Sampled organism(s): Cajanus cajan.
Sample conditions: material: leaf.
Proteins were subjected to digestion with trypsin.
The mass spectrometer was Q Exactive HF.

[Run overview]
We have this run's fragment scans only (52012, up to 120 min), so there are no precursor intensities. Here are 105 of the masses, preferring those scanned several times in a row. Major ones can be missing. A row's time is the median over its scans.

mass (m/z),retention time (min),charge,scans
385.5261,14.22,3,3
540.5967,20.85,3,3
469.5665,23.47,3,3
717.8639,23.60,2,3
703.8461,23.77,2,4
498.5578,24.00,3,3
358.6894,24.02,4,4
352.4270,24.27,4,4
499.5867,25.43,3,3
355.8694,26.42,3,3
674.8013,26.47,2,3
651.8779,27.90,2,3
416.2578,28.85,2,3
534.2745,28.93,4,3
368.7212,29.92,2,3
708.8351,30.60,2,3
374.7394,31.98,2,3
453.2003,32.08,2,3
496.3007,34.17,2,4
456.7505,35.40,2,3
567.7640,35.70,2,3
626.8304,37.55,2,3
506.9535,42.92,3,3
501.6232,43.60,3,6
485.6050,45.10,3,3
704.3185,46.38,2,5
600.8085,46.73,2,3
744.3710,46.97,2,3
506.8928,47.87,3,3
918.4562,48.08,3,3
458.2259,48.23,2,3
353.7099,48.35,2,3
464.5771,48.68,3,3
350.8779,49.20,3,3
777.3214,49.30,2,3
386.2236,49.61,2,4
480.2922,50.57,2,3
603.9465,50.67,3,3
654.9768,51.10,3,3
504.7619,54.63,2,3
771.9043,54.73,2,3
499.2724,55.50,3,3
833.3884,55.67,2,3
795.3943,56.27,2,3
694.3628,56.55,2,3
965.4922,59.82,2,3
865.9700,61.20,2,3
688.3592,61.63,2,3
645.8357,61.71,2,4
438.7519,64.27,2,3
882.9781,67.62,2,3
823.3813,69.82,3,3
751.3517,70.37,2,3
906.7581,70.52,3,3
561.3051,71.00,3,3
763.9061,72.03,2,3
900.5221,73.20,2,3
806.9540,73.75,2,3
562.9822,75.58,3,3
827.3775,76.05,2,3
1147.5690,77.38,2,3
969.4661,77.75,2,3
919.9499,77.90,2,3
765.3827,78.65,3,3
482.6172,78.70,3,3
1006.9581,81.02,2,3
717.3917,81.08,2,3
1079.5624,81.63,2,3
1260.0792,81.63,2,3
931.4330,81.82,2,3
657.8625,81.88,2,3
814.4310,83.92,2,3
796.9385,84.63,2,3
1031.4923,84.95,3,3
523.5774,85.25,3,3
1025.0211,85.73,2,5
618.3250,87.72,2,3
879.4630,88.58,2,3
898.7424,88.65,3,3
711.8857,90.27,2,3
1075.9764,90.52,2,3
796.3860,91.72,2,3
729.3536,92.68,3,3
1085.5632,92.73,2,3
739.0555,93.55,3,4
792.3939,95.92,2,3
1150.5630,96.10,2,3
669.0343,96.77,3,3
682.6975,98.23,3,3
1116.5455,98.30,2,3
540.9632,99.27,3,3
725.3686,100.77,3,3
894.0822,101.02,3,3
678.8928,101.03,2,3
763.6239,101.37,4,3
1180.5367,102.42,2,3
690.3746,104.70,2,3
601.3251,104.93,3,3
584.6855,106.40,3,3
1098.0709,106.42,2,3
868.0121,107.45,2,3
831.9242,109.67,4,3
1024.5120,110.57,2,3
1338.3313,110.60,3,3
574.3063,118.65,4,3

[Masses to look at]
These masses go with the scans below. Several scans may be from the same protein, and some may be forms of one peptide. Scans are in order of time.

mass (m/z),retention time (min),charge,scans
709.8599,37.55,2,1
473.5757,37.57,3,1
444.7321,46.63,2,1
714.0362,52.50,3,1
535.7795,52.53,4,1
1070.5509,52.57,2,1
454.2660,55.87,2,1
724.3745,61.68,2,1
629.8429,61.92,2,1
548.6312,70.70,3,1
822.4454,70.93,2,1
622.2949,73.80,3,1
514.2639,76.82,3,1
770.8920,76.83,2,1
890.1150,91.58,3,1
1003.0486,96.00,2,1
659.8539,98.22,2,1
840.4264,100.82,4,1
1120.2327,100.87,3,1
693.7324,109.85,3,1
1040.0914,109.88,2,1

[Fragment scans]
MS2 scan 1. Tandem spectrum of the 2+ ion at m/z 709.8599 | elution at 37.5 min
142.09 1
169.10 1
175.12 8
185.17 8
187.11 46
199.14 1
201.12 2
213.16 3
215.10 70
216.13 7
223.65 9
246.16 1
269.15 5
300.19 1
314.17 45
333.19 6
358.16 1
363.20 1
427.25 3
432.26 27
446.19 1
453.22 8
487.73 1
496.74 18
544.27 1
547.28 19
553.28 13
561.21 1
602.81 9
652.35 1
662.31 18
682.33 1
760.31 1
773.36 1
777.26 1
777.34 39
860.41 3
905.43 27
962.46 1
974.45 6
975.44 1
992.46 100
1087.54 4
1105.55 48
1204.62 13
Fragment ions: y1 at 175.12; internal VI-CO at 185.17; a2 at 187.11; internal VV at 199.14; internal IS at 201.12; internal VI at 213.16; b2 at 215.10; internal SK at 216.13; y2 at 246.16; internal VIS at 300.19; b3 at 314.17; y3 at 333.19; b4 at 427.25; y4 at 432.26; internal SKDD at 446.19; y8^2+ at 453.22; y9-H2O^2+ at 487.73; y9^2+ at 496.74; y10-H2O^2+ at 544.27; y5 at 547.28; y10^2+ at 553.28; y11^2+ at 602.81; y12^2+ at 652.35; y6 at 662.31; y7-NH3 at 760.31; y7 at 777.34; y8 at 905.43; y9-H2O at 974.45; y9-NH3 at 975.44; y9 at 992.46; y10-H2O at 1087.54; y10 at 1105.55; y11 at 1204.62
Proposed peptide: DVVISKDDDVSAR
Estimated confidence: high, 99%

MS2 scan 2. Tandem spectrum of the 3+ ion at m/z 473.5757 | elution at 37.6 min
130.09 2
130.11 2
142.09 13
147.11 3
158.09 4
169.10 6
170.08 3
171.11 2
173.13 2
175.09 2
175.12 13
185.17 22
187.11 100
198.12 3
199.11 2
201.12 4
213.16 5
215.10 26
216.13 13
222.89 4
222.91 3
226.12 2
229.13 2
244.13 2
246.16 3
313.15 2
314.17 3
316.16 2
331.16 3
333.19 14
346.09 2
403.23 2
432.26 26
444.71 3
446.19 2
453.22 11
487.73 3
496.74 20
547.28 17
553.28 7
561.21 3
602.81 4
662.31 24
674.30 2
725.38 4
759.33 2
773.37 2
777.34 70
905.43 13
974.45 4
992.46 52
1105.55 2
Same neutral mass as scan 1, in a different charge state and at about the same time. Shared peaks include scan 1's y7, y8, y8^2+, y9, y9^2+, y10, y10^2+ and y11^2+.
Fragment ions: y1-NH3 at 158.09; internal IS-CO at 173.13; y1 at 175.12; internal VI-CO at 185.17; a2 at 187.11; internal SK-H2O at 198.12; internal IS at 201.12; internal VI at 213.16; b2 at 215.10; internal SK at 216.13; y2-NH3 at 229.13; internal KD at 244.13; y2 at 246.16; internal SKD-H2O at 313.15; b3 at 314.17; y3-NH3 at 316.16; internal SKD at 331.16; y3 at 333.19; internal DDD at 346.09; y4 at 432.26; y8-NH3^2+ at 444.71; internal SKDD at 446.19; y8^2+ at 453.22; y9-H2O^2+ at 487.73; y9^2+ at 496.74; y5 at 547.28; y10^2+ at 553.28; y11^2+ at 602.81; y6 at 662.31; y7-H2O at 759.33; y7 at 777.34; y8 at 905.43; y9-H2O at 974.45; y9 at 992.46; y10 at 1105.55
Proposed peptide: DVVISKDDDVSAR
Estimated confidence: high, 99%

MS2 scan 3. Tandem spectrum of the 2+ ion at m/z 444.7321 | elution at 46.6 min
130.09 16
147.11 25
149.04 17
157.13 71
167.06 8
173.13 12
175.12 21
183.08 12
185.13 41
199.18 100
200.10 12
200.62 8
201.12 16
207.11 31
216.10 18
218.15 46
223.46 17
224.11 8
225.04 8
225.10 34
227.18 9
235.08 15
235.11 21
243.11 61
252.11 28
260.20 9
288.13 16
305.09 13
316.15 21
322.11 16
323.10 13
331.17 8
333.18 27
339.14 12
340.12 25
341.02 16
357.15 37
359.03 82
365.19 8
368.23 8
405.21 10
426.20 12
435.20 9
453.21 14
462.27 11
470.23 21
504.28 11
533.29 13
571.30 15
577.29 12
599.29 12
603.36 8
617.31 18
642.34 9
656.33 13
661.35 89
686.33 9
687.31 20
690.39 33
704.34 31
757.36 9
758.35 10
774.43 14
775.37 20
Fragment ions: a2 at 157.13; b2 at 185.13; y2-H2O at 225.10; y2 at 243.11; y3-H2O at 339.14; y3-NH3 at 340.12; y3 at 357.15; internal INH at 365.19; y4-NH3 at 453.21; y4 at 470.23; y5-H2O at 599.29; y5 at 617.31; y6-H2O at 686.33; y6-NH3 at 687.31; y6 at 704.34; y7-H2O at 757.36; y7-NH3 at 758.35; y7 at 775.37
Proposed peptide: IASFINHS
Estimated confidence: high, 99%

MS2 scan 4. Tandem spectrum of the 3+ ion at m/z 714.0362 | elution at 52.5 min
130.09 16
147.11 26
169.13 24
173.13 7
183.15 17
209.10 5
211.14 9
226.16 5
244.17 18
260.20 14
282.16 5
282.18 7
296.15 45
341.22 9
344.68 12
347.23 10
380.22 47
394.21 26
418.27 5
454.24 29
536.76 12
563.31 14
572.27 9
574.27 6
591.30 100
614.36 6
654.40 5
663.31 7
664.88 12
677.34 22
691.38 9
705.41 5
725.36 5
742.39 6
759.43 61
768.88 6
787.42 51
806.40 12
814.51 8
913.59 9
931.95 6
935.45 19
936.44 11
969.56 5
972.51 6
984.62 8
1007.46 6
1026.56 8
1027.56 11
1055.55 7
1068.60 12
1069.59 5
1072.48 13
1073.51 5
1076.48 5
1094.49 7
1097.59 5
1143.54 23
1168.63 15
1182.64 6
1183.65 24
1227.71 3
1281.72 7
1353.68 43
Fragment ions: nothing assigned
Proposed peptide: no reliable match

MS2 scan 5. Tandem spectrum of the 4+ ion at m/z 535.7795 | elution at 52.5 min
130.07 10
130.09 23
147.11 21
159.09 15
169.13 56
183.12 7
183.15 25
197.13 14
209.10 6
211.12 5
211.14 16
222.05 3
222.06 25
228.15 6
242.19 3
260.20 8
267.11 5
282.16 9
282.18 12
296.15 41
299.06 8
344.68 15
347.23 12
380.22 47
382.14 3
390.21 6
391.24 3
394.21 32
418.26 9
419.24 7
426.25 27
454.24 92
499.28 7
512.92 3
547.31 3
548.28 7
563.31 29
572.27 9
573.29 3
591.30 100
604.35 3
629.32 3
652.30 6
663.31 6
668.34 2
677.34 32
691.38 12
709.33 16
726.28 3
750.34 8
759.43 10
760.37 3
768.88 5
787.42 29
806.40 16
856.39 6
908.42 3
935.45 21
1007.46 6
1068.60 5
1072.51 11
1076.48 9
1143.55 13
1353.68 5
Fragment ions: nothing assigned
Proposed peptide: no reliable match

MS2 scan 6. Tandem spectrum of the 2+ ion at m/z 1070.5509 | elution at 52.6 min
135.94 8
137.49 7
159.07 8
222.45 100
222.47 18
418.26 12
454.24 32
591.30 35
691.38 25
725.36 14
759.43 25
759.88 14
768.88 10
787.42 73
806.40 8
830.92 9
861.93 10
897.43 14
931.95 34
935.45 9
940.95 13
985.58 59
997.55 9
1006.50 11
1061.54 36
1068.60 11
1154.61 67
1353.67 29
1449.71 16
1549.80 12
Fragment ions: nothing assigned
Proposed peptide: none found

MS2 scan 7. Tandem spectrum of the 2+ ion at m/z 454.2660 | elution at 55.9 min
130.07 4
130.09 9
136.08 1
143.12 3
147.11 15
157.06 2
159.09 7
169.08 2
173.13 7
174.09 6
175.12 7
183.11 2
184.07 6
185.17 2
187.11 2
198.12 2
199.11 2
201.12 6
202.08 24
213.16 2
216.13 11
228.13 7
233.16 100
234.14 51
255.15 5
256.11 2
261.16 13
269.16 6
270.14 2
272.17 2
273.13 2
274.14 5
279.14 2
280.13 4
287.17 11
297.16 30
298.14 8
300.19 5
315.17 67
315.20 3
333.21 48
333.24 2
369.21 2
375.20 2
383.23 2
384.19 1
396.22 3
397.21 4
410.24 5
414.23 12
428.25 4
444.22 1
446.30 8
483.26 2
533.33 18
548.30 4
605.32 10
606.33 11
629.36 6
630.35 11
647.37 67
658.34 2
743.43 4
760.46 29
Fragment ions: y1-NH3 at 130.09; y1 at 147.11; internal SI-CO at 173.13; internal NS-CO at 174.09; internal SI-H2O at 183.11; internal NS-H2O at 184.07; internal IV-CO at 185.17; internal VS at 187.11; internal SI at 201.12; internal NS at 202.08; internal IV at 213.16; y2-H2O at 216.13; internal LN at 228.13; a2 at 233.16; y2 at 234.14; b2 at 261.16; internal LNS-H2O at 297.16; internal SIV at 300.19; internal LNS at 315.17; y3-H2O at 315.20; y3 at 333.21; b3 at 375.20; internal NSIV at 414.23; internal LNSI at 428.25; b4-H2O at 444.22; y4 at 446.30; y5 at 533.33; y6-H2O at 629.36; y6-NH3 at 630.35; y6 at 647.37; y7-NH3 at 743.43; y7 at 760.46
Proposed peptide: FLNSIVSK
Estimated confidence: high, 99%

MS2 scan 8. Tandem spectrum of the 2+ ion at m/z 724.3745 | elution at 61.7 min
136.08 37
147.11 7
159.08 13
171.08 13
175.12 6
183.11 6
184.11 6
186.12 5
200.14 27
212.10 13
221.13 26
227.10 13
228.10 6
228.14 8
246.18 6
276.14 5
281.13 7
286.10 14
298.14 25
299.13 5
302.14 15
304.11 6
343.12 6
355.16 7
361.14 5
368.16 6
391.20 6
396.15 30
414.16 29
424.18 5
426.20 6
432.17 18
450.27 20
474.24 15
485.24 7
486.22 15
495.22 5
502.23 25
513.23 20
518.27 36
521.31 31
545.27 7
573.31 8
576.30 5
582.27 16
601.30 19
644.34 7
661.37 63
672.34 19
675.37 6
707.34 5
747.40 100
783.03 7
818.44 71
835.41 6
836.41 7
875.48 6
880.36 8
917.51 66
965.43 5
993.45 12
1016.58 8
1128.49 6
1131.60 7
Fragment ions: y1 at 147.11; internal GT at 159.08; b3-H2O at 212.10; internal PE at 227.10; y2 at 246.18; internal AGF at 276.14; internal TSD-H2O at 286.10; internal APE at 298.14; b4-H2O at 299.13; internal SDV at 302.14; internal TSD at 304.11; internal PEAG at 355.16; internal GTSD at 361.14; b5-H2O at 414.16; b5 at 432.17; y4 at 450.27; internal PEAGF at 502.23; b6-H2O at 513.23; y5 at 521.31; internal PEAGFV at 601.30; y7 at 747.40; y8 at 818.44; y9 at 917.51; y10 at 1016.58; y11 at 1131.60
Proposed peptide: AGTSDVVAPEAGFVK
Estimated confidence: high, 99%

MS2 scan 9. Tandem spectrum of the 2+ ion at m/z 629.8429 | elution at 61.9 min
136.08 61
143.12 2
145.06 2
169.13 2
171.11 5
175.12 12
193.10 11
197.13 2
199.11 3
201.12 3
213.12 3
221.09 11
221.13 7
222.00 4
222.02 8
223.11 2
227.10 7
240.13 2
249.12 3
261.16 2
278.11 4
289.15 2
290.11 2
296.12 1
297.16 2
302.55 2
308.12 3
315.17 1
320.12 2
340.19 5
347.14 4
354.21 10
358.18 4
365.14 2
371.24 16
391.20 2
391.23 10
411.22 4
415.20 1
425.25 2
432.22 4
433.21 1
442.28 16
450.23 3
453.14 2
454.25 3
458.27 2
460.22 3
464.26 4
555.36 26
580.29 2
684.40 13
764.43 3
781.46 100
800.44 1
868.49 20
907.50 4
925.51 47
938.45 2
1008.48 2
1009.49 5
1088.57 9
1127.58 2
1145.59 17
Fragment ions: imm. Y at 136.08; a2 at 143.12; internal GS at 145.06; internal PV-CO at 169.13; b2 at 171.11; y1 at 175.12; internal GY-CO at 193.10; internal PV at 197.13; internal PE-CO at 199.11; internal GY at 221.09; internal PE at 227.10; internal GYG at 278.11; internal YGS-H2O at 290.11; internal YGS at 308.12; internal PEL at 340.19; y3-NH3 at 354.21; internal GYGS at 365.14; y3 at 371.24; b4 at 391.20; y7^2+ at 391.23; internal PELA at 411.22; y4-NH3 at 425.25; y4 at 442.28; y9-H2O^2+ at 454.25; b5-H2O at 460.22; y5 at 555.36; y6 at 684.40; y7-NH3 at 764.43; y7 at 781.46; y8 at 868.49; y9-H2O at 907.50; y9 at 925.51; y10 at 1088.57; y11-H2O at 1127.58; y11 at 1145.59
Proposed peptide: LGYGSPELAPVR
Estimated confidence: high, 99%

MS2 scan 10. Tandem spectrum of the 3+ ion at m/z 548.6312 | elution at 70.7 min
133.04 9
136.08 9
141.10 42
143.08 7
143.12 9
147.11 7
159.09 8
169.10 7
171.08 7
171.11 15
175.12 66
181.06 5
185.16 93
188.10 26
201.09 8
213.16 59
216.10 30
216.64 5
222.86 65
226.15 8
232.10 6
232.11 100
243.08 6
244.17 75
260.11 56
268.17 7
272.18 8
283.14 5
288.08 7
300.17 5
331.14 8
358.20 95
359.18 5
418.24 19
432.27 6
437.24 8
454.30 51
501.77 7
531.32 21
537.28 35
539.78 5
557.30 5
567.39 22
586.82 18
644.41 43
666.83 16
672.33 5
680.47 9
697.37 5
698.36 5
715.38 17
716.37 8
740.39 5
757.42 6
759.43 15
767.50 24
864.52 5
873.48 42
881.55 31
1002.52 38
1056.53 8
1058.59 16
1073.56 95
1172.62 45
Fragment ions: imm. C(cam) at 133.04; internal VA-CO at 143.12; internal VA at 171.11; y1 at 175.12; a2 at 185.16; internal AE at 201.09; b2 at 213.16; internal VC(cam)-CO at 232.11; internal VC(cam) at 260.11; internal C(cam)VA at 331.14; internal VC(cam)V at 359.18; y3 at 418.24; y7^2+ at 437.24; y8^2+ at 501.77; y4 at 531.32; y9^2+ at 537.28; y10^2+ at 586.82; y5 at 644.41; y11^2+ at 666.83; y12^2+ at 716.37; y6 at 759.43; y7 at 873.48; y8 at 1002.52; y9-NH3 at 1056.53; y9 at 1073.56; y10 at 1172.62
Proposed peptide: VLVC(cam)VAENDLLKDR
Estimated confidence: high, 99%
Probably co-isolated: NTNSLLPLPK, 2+, precursor 548.82. Ions: y1 at 147.11; b2 at 216.10; y2 at 244.17; y4 at 454.30; y5 at 567.39; y6 at 680.47; b7 at 740.39; y7 at 767.50; y8 at 881.55

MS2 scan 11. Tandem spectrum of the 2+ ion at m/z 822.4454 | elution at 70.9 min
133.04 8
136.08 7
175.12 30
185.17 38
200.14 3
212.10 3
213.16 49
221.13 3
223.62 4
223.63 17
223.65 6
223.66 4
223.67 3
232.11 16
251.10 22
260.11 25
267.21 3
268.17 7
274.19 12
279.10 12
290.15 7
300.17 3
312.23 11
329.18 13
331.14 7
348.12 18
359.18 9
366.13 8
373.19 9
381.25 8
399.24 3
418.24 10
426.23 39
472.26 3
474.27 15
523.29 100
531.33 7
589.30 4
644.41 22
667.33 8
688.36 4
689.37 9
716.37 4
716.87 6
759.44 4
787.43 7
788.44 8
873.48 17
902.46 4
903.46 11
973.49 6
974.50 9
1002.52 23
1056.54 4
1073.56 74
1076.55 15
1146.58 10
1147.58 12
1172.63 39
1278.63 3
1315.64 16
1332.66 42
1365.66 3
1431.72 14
Same neutral mass as scan 10, at another charge and at about the same time. The peaks in common include that scan's y4, y5, y6, y7, y8, y9, y10 and y12^2+.
Fragment ions: imm. C(cam) at 133.04; y1 at 175.12; a2 at 185.17; b2 at 213.16; internal VC(cam)-CO at 232.11; internal VC(cam) at 260.11; y2 at 290.15; b3 at 312.23; internal C(cam)VA at 331.14; internal VC(cam)V at 359.18; internal LVC(cam) at 373.19; y3 at 418.24; b4 at 472.26; y4 at 531.33; y5 at 644.41; y12^2+ at 716.37; y12^2+ M+1 at 716.87; y6 at 759.44; y7 at 873.48; y8 at 1002.52; y9-NH3 at 1056.54; y9 at 1073.56; y10 at 1172.63; y11-NH3 at 1315.64; y11 at 1332.66; y12 at 1431.72
Proposed peptide: VLVC(cam)VAENDLLKDR
Estimated confidence: high, 99%
Probably co-isolated: DYSMATADVVDAEVR, 2+, precursor 821.38. Ions: y2 at 274.19; b2 at 279.10; b3 at 366.13; y4 at 474.27; y5 at 589.30; y6 at 688.36; y7 at 787.43; y8 at 902.46; y9 at 973.49

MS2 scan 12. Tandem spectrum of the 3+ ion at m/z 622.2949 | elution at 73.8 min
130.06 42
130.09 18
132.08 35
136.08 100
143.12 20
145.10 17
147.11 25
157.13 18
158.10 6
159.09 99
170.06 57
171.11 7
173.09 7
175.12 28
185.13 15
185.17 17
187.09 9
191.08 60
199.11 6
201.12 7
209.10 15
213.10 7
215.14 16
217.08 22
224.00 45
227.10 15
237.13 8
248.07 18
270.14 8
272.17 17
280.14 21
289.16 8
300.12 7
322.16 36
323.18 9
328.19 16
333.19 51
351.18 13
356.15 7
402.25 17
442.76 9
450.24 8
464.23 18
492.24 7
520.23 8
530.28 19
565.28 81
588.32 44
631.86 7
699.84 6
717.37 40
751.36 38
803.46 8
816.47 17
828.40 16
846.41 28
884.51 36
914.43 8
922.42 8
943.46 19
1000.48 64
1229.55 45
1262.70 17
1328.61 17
Fragment ions: imm. W at 159.09; y1 at 175.12; internal AAH at 280.14; y2 at 289.16; internal AAAH at 351.18; internal PEE at 356.15; y3 at 402.25; y8-NH3^2+ at 492.24; y4 at 588.32; y5 at 717.37; y6-H2O at 828.40; y6 at 846.41; b10 at 922.42; y7 at 943.46; y8 at 1000.48; y11 at 1229.55; y12 at 1328.61
Proposed peptide: WAAAHVGGDGPEEWLNR
Estimated confidence: high, 99%

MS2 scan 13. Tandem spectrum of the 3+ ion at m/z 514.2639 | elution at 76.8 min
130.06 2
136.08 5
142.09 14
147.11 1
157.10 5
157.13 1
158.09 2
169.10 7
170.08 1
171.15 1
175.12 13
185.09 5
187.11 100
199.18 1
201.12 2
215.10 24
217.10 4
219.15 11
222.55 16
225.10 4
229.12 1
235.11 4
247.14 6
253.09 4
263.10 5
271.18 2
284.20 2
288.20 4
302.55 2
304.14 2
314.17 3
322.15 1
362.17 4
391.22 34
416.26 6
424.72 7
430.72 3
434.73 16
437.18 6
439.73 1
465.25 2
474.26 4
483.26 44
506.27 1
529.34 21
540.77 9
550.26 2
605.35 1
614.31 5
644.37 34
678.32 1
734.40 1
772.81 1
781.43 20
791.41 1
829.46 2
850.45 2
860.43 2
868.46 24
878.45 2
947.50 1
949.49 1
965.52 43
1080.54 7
Fragment ions: internal PS-CO at 157.10; y1-NH3 at 158.09; y1 at 175.12; internal PS at 185.09; a2 at 187.11; internal DL-CO at 201.12; b2 at 215.10; internal VF-CO at 219.15; internal SH at 225.10; internal DL at 229.12; internal FD-CO at 235.11; internal VF at 247.14; internal HD at 253.09; internal FD at 263.10; y2-NH3 at 271.18; y2 at 288.20; internal PSH-H2O at 304.14; b3 at 314.17; internal PSH at 322.15; internal VFD at 362.17; y6^2+ at 391.22; y3 at 416.26; y7^2+ at 434.73; internal DPSH at 437.18; y8-H2O^2+ at 474.26; y8^2+ at 483.26; y4 at 529.34; y9^2+ at 540.77; internal PSHDL at 550.26; y10^2+ at 614.31; y5 at 644.37; internal PSHDLQ at 678.32; y6 at 781.43; y7-H2O at 850.45; y7 at 868.46; y8-H2O at 947.50; y8 at 965.52; y9 at 1080.54
Proposed peptide: DVVFDPSHDLQLR
Estimated confidence: high, 99%

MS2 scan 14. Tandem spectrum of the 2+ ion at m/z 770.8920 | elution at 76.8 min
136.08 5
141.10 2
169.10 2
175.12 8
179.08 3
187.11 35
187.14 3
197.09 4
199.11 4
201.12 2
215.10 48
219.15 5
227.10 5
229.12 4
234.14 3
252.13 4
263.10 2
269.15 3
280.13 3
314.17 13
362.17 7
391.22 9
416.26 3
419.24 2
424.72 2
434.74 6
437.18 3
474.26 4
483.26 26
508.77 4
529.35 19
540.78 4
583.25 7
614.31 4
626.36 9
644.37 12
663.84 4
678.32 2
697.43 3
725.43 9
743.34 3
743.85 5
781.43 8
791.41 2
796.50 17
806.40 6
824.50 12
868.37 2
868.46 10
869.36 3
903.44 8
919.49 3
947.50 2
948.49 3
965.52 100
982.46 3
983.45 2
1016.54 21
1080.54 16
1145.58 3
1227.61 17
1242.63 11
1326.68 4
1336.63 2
Same neutral mass as scan 13, in a different charge state and at about the same time. Shared peaks include scan 13's y6^2+, y7, y7^2+, y8, y8^2+, y9, y9^2+ and y10^2+.
Fragment ions: y1 at 175.12; a2 at 187.11; b2-H2O at 197.09; internal DL-CO at 201.12; b2 at 215.10; internal DL at 229.12; internal FD at 263.10; b3 at 314.17; internal VFD at 362.17; y6^2+ at 391.22; y3 at 416.26; y7^2+ at 434.74; internal DPSH at 437.18; y8-H2O^2+ at 474.26; y8^2+ at 483.26; y4 at 529.35; y9^2+ at 540.78; y10^2+ at 614.31; y5-H2O at 626.36; y5 at 644.37; y11^2+ at 663.84; internal PSHDLQ at 678.32; y6 at 781.43; y7 at 868.46; y8-H2O at 947.50; y8-NH3 at 948.49; y8 at 965.52; y9 at 1080.54; y10 at 1227.61; y11 at 1326.68
Proposed peptide: DVVFDPSHDLQLR
Estimated confidence: high, 99%

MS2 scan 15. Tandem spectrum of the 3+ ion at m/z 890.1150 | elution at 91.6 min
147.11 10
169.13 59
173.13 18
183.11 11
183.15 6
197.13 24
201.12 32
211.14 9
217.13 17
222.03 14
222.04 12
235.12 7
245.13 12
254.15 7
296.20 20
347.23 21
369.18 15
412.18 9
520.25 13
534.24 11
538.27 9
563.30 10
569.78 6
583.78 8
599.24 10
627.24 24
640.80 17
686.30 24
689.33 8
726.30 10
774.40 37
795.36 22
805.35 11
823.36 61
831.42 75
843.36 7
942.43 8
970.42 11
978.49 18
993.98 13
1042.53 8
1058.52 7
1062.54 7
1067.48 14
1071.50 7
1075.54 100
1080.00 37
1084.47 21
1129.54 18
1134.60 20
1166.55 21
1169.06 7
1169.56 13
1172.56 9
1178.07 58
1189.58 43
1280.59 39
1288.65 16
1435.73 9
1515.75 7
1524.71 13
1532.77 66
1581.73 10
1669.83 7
Fragment ions: y1 at 147.11; internal PV-CO at 169.13; a2 at 173.13; b2-H2O at 183.11; internal IP-CO at 183.15; internal PV at 197.13; b2 at 201.12; internal IP at 211.14; internal PF-CO at 217.13; internal HP at 235.12; internal PF at 245.13; internal PVG at 254.15; b3-H2O at 296.20; y3 at 347.23; internal PVGD at 369.18; y10^2+ at 538.27; y5 at 563.30; y7 at 774.40; y8 at 831.42; y9 at 978.49; y18^2+ at 993.98; y10-NH3 at 1058.52; y20-NH3^2+ at 1071.50; y10 at 1075.54; y20^2+ at 1080.00; y21^2+ at 1129.54; y22-H2O^2+ at 1169.06; y22-NH3^2+ at 1169.56; y11-NH3 at 1172.56; y22^2+ at 1178.07; y11 at 1189.58; y12 at 1288.65; y13 at 1435.73; y14-NH3 at 1515.75; y14 at 1532.77; y15 at 1669.83
Proposed peptide: LSIPVGDTTDHPFVNPFGPNSESLK
Estimated confidence: high, 99%

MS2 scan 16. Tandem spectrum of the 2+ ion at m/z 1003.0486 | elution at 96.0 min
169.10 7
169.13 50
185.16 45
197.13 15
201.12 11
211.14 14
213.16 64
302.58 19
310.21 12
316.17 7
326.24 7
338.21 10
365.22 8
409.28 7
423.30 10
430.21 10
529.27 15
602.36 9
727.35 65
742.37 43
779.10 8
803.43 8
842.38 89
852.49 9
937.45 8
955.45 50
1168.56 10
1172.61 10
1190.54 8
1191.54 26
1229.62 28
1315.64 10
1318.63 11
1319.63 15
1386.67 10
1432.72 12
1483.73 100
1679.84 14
Fragment ions: nothing assigned
Proposed peptide: not identified

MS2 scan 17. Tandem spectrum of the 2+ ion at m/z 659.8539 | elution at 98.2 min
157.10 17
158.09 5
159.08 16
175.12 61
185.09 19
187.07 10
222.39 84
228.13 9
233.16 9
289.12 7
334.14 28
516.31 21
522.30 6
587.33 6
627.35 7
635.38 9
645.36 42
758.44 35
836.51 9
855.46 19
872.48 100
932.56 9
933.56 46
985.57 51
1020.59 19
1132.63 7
Fragment ions: y1-NH3 at 158.09; a2 at 159.08; y1 at 175.12; b2 at 187.07; internal LN at 228.13; b3 at 334.14; y4 at 516.31; y5-H2O at 627.35; y5 at 645.36; y6 at 758.44; y7-NH3 at 855.46; y7 at 872.48; y8 at 985.57; y9 at 1132.63
Proposed peptide: DAFLNLELIDR
Estimated confidence: high, 99%

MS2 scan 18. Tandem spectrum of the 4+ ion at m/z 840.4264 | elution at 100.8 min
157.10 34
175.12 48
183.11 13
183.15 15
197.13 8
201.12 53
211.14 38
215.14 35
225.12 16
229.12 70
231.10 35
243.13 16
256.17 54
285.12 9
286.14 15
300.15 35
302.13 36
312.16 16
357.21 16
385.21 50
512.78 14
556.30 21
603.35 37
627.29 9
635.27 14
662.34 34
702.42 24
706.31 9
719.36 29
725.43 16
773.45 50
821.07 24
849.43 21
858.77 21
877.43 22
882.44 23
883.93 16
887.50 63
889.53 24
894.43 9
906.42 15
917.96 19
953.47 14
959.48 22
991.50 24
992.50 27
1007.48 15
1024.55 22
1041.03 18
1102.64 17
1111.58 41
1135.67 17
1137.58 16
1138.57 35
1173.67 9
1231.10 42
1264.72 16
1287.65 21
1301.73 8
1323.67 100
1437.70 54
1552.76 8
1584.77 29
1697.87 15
Fragment ions: b2 at 157.10; y1 at 175.12; b3 at 256.17; internal IGE at 300.15; a4 at 357.21; b4 at 385.21; y9^2+ at 512.78; y10^2+ at 556.30; y5 at 603.35; y12^2+ at 662.34; y6 at 702.42; y7 at 773.45; y8 at 887.50; y9 at 1024.55; y10 at 1111.58; y12 at 1323.67
Proposed peptide: GVVEVMEAIGEGHVFHLLDPDSHNAVSLLDR via the M+3 peak
Estimated confidence: fairly high, 90%

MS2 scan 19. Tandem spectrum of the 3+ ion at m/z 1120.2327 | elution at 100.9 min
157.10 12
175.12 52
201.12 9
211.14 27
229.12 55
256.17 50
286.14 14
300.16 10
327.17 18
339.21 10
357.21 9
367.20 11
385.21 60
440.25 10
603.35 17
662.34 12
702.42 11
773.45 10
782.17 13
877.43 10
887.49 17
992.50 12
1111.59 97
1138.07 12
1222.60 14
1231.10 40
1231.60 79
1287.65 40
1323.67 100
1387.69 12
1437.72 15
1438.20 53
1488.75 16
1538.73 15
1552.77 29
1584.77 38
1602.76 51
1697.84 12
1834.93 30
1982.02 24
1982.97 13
Fragment ions: b2 at 157.10; y1 at 175.12; b3 at 256.17; internal IGE at 300.16; a4 at 357.21; b4-H2O at 367.20; b4 at 385.21; y5 at 603.35; y12^2+ at 662.34; y6 at 702.42; y7 at 773.45; y8 at 887.49; y10 at 1111.59; y12 at 1323.67
Proposed peptide: GVVEVMEAIGEGHVFHLLDPDSHNAVSLLDR via the M+3 peak
Estimated confidence: fairly high, 90%

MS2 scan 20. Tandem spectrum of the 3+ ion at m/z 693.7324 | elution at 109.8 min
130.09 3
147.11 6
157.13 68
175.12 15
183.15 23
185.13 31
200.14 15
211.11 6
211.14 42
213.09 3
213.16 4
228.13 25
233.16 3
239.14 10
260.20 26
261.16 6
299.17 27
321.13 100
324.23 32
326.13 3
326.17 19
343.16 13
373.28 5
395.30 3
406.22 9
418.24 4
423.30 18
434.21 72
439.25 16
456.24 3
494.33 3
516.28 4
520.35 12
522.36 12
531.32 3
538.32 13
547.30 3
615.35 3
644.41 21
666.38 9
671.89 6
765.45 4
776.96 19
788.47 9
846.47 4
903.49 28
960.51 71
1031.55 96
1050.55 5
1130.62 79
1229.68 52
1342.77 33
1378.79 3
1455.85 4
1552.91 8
Fragment ions: a2 at 157.13; y1 at 175.12; internal PI-CO at 183.15; b2 at 185.13; internal IN-CO at 200.14; internal PI at 211.14; internal DP at 213.09; internal LV at 213.16; internal IN at 228.13; b3 at 299.17; internal PIL at 324.23; internal LDP at 326.17; internal NLD at 343.16; y3 at 418.24; internal PILV at 423.30; internal LDPI at 439.25; internal INLD at 456.24; y10^2+ at 516.28; internal PILVV at 522.36; y4 at 531.32; y12^2+ at 615.35; y5 at 644.41; y13^2+ at 671.89; y15^2+ at 776.96; y7 at 846.47; y8 at 903.49; y9 at 960.51; y10 at 1031.55; y11 at 1130.62; y12 at 1229.68; y13 at 1342.77; y14 at 1455.85; y15 at 1552.91
Proposed peptide: AINLDPILVVAGGSDLLKDR
Estimated confidence: high, 99%

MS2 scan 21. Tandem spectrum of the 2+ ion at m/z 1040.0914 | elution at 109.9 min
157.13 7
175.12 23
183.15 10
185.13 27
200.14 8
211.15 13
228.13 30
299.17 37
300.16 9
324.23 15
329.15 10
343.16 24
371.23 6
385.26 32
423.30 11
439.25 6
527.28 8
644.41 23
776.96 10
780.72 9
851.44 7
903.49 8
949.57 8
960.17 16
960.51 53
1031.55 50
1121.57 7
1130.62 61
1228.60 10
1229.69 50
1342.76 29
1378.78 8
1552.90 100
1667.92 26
Same neutral mass as scan 20, in a different charge state and at about the same time. The peaks in common include that scan's y8, y9, y10, y11, y12, y13, y15 and y15^2+.
Fragment ions: a2 at 157.13; y1 at 175.12; internal PI-CO at 183.15; b2 at 185.13; internal IN-CO at 200.14; internal PI at 211.15; internal IN at 228.13; b3 at 299.17; internal PIL at 324.23; internal NLD at 343.16; internal PILV at 423.30; internal LDPI at 439.25; b5 at 527.28; y5 at 644.41; y15^2+ at 776.96; y8 at 903.49; b9 at 949.57; y9 at 960.51; y10 at 1031.55; y11 at 1130.62; y12 at 1229.69; y13 at 1342.76; y15 at 1552.90; y16 at 1667.92
Proposed peptide: AINLDPILVVAGGSDLLKDR
Estimated confidence: high, 99%

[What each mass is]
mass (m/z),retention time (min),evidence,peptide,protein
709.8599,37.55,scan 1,DVVISKDDDVSAR,Gibberellin receptor GID1L3 (A0A151UAJ0)
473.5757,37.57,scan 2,DVVISKDDDVSAR,Gibberellin receptor GID1L3 (A0A151UAJ0)
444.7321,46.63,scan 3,IASFINHS,Gibberellin receptor GID1L3 (A0A151UAJ0)
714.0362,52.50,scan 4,no label,-
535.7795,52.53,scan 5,no label,-
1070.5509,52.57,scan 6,no label,-
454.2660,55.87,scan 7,FLNSIVSK,Gibberellin receptor GID1L3 (A0A151UAJ0)
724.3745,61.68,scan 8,AGTSDVVAPEAGFVK,"Glutamate--tRNA ligase, chloroplastic/mitochondrial (A0A151QX19)"
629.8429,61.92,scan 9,LGYGSPELAPVR,Gibberellin receptor GID1L3 (A0A151RB44)
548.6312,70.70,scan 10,VLVC(cam)VAENDLLKDR,Gibberellin receptor GID1L3 (A0A151UAJ0)
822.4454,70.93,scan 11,VLVC(cam)VAENDLLKDR,Gibberellin receptor GID1L3 (A0A151UAJ0)
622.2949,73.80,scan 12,WAAAHVGGDGPEEWLNR,Gibberellin receptor GID1L3 (A0A151UAJ0)
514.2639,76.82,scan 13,DVVFDPSHDLQLR,Gibberellin receptor GID1L3 (A0A151RB44)
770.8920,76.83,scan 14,DVVFDPSHDLQLR,Gibberellin receptor GID1L3 (A0A151RB44)
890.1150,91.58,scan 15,LSIPVGDTTDHPFVNPFGPNSESLK,Gibberellin receptor GID1L3 (A0A151RB44)
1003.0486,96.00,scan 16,no label,-
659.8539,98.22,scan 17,DAFLNLELIDR,Gibberellin receptor GID1L3 (A0A151RB44)
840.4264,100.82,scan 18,GVVEVMEAIGEGHVFHLLDPDSHNAVSLLDR via the M+3 peak,Gibberellin receptor GID1L3 (A0A151UAJ0)
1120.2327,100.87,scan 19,GVVEVMEAIGEGHVFHLLDPDSHNAVSLLDR via the M+3 peak,Gibberellin receptor GID1L3 (A0A151UAJ0)
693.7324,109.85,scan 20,AINLDPILVVAGGSDLLKDR,Gibberellin receptor GID1L3 (A0A151RB44)
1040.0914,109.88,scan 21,AINLDPILVVAGGSDLLKDR,Gibberellin receptor GID1L3 (A0A151RB44)

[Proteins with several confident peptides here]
- Scans 1, 2, 3, 7, 10, 11, 12, 18 and 19: 6 peptides of Gibberellin receptor GID1L3 (KK1_020577, A0A151UAJ0). These scans cover residues 47-59, 96-103, 134-150, 250-263 and 278-316 of its 316 residues.
- Scans 9, 13, 14, 15, 17, 20 and 21: 5 peptides of Gibberellin receptor GID1L3 (KK1_038974, A0A151RB44). These scans cover residues 50-62, 178-189, 215-225 and 229-273 of its 328 residues.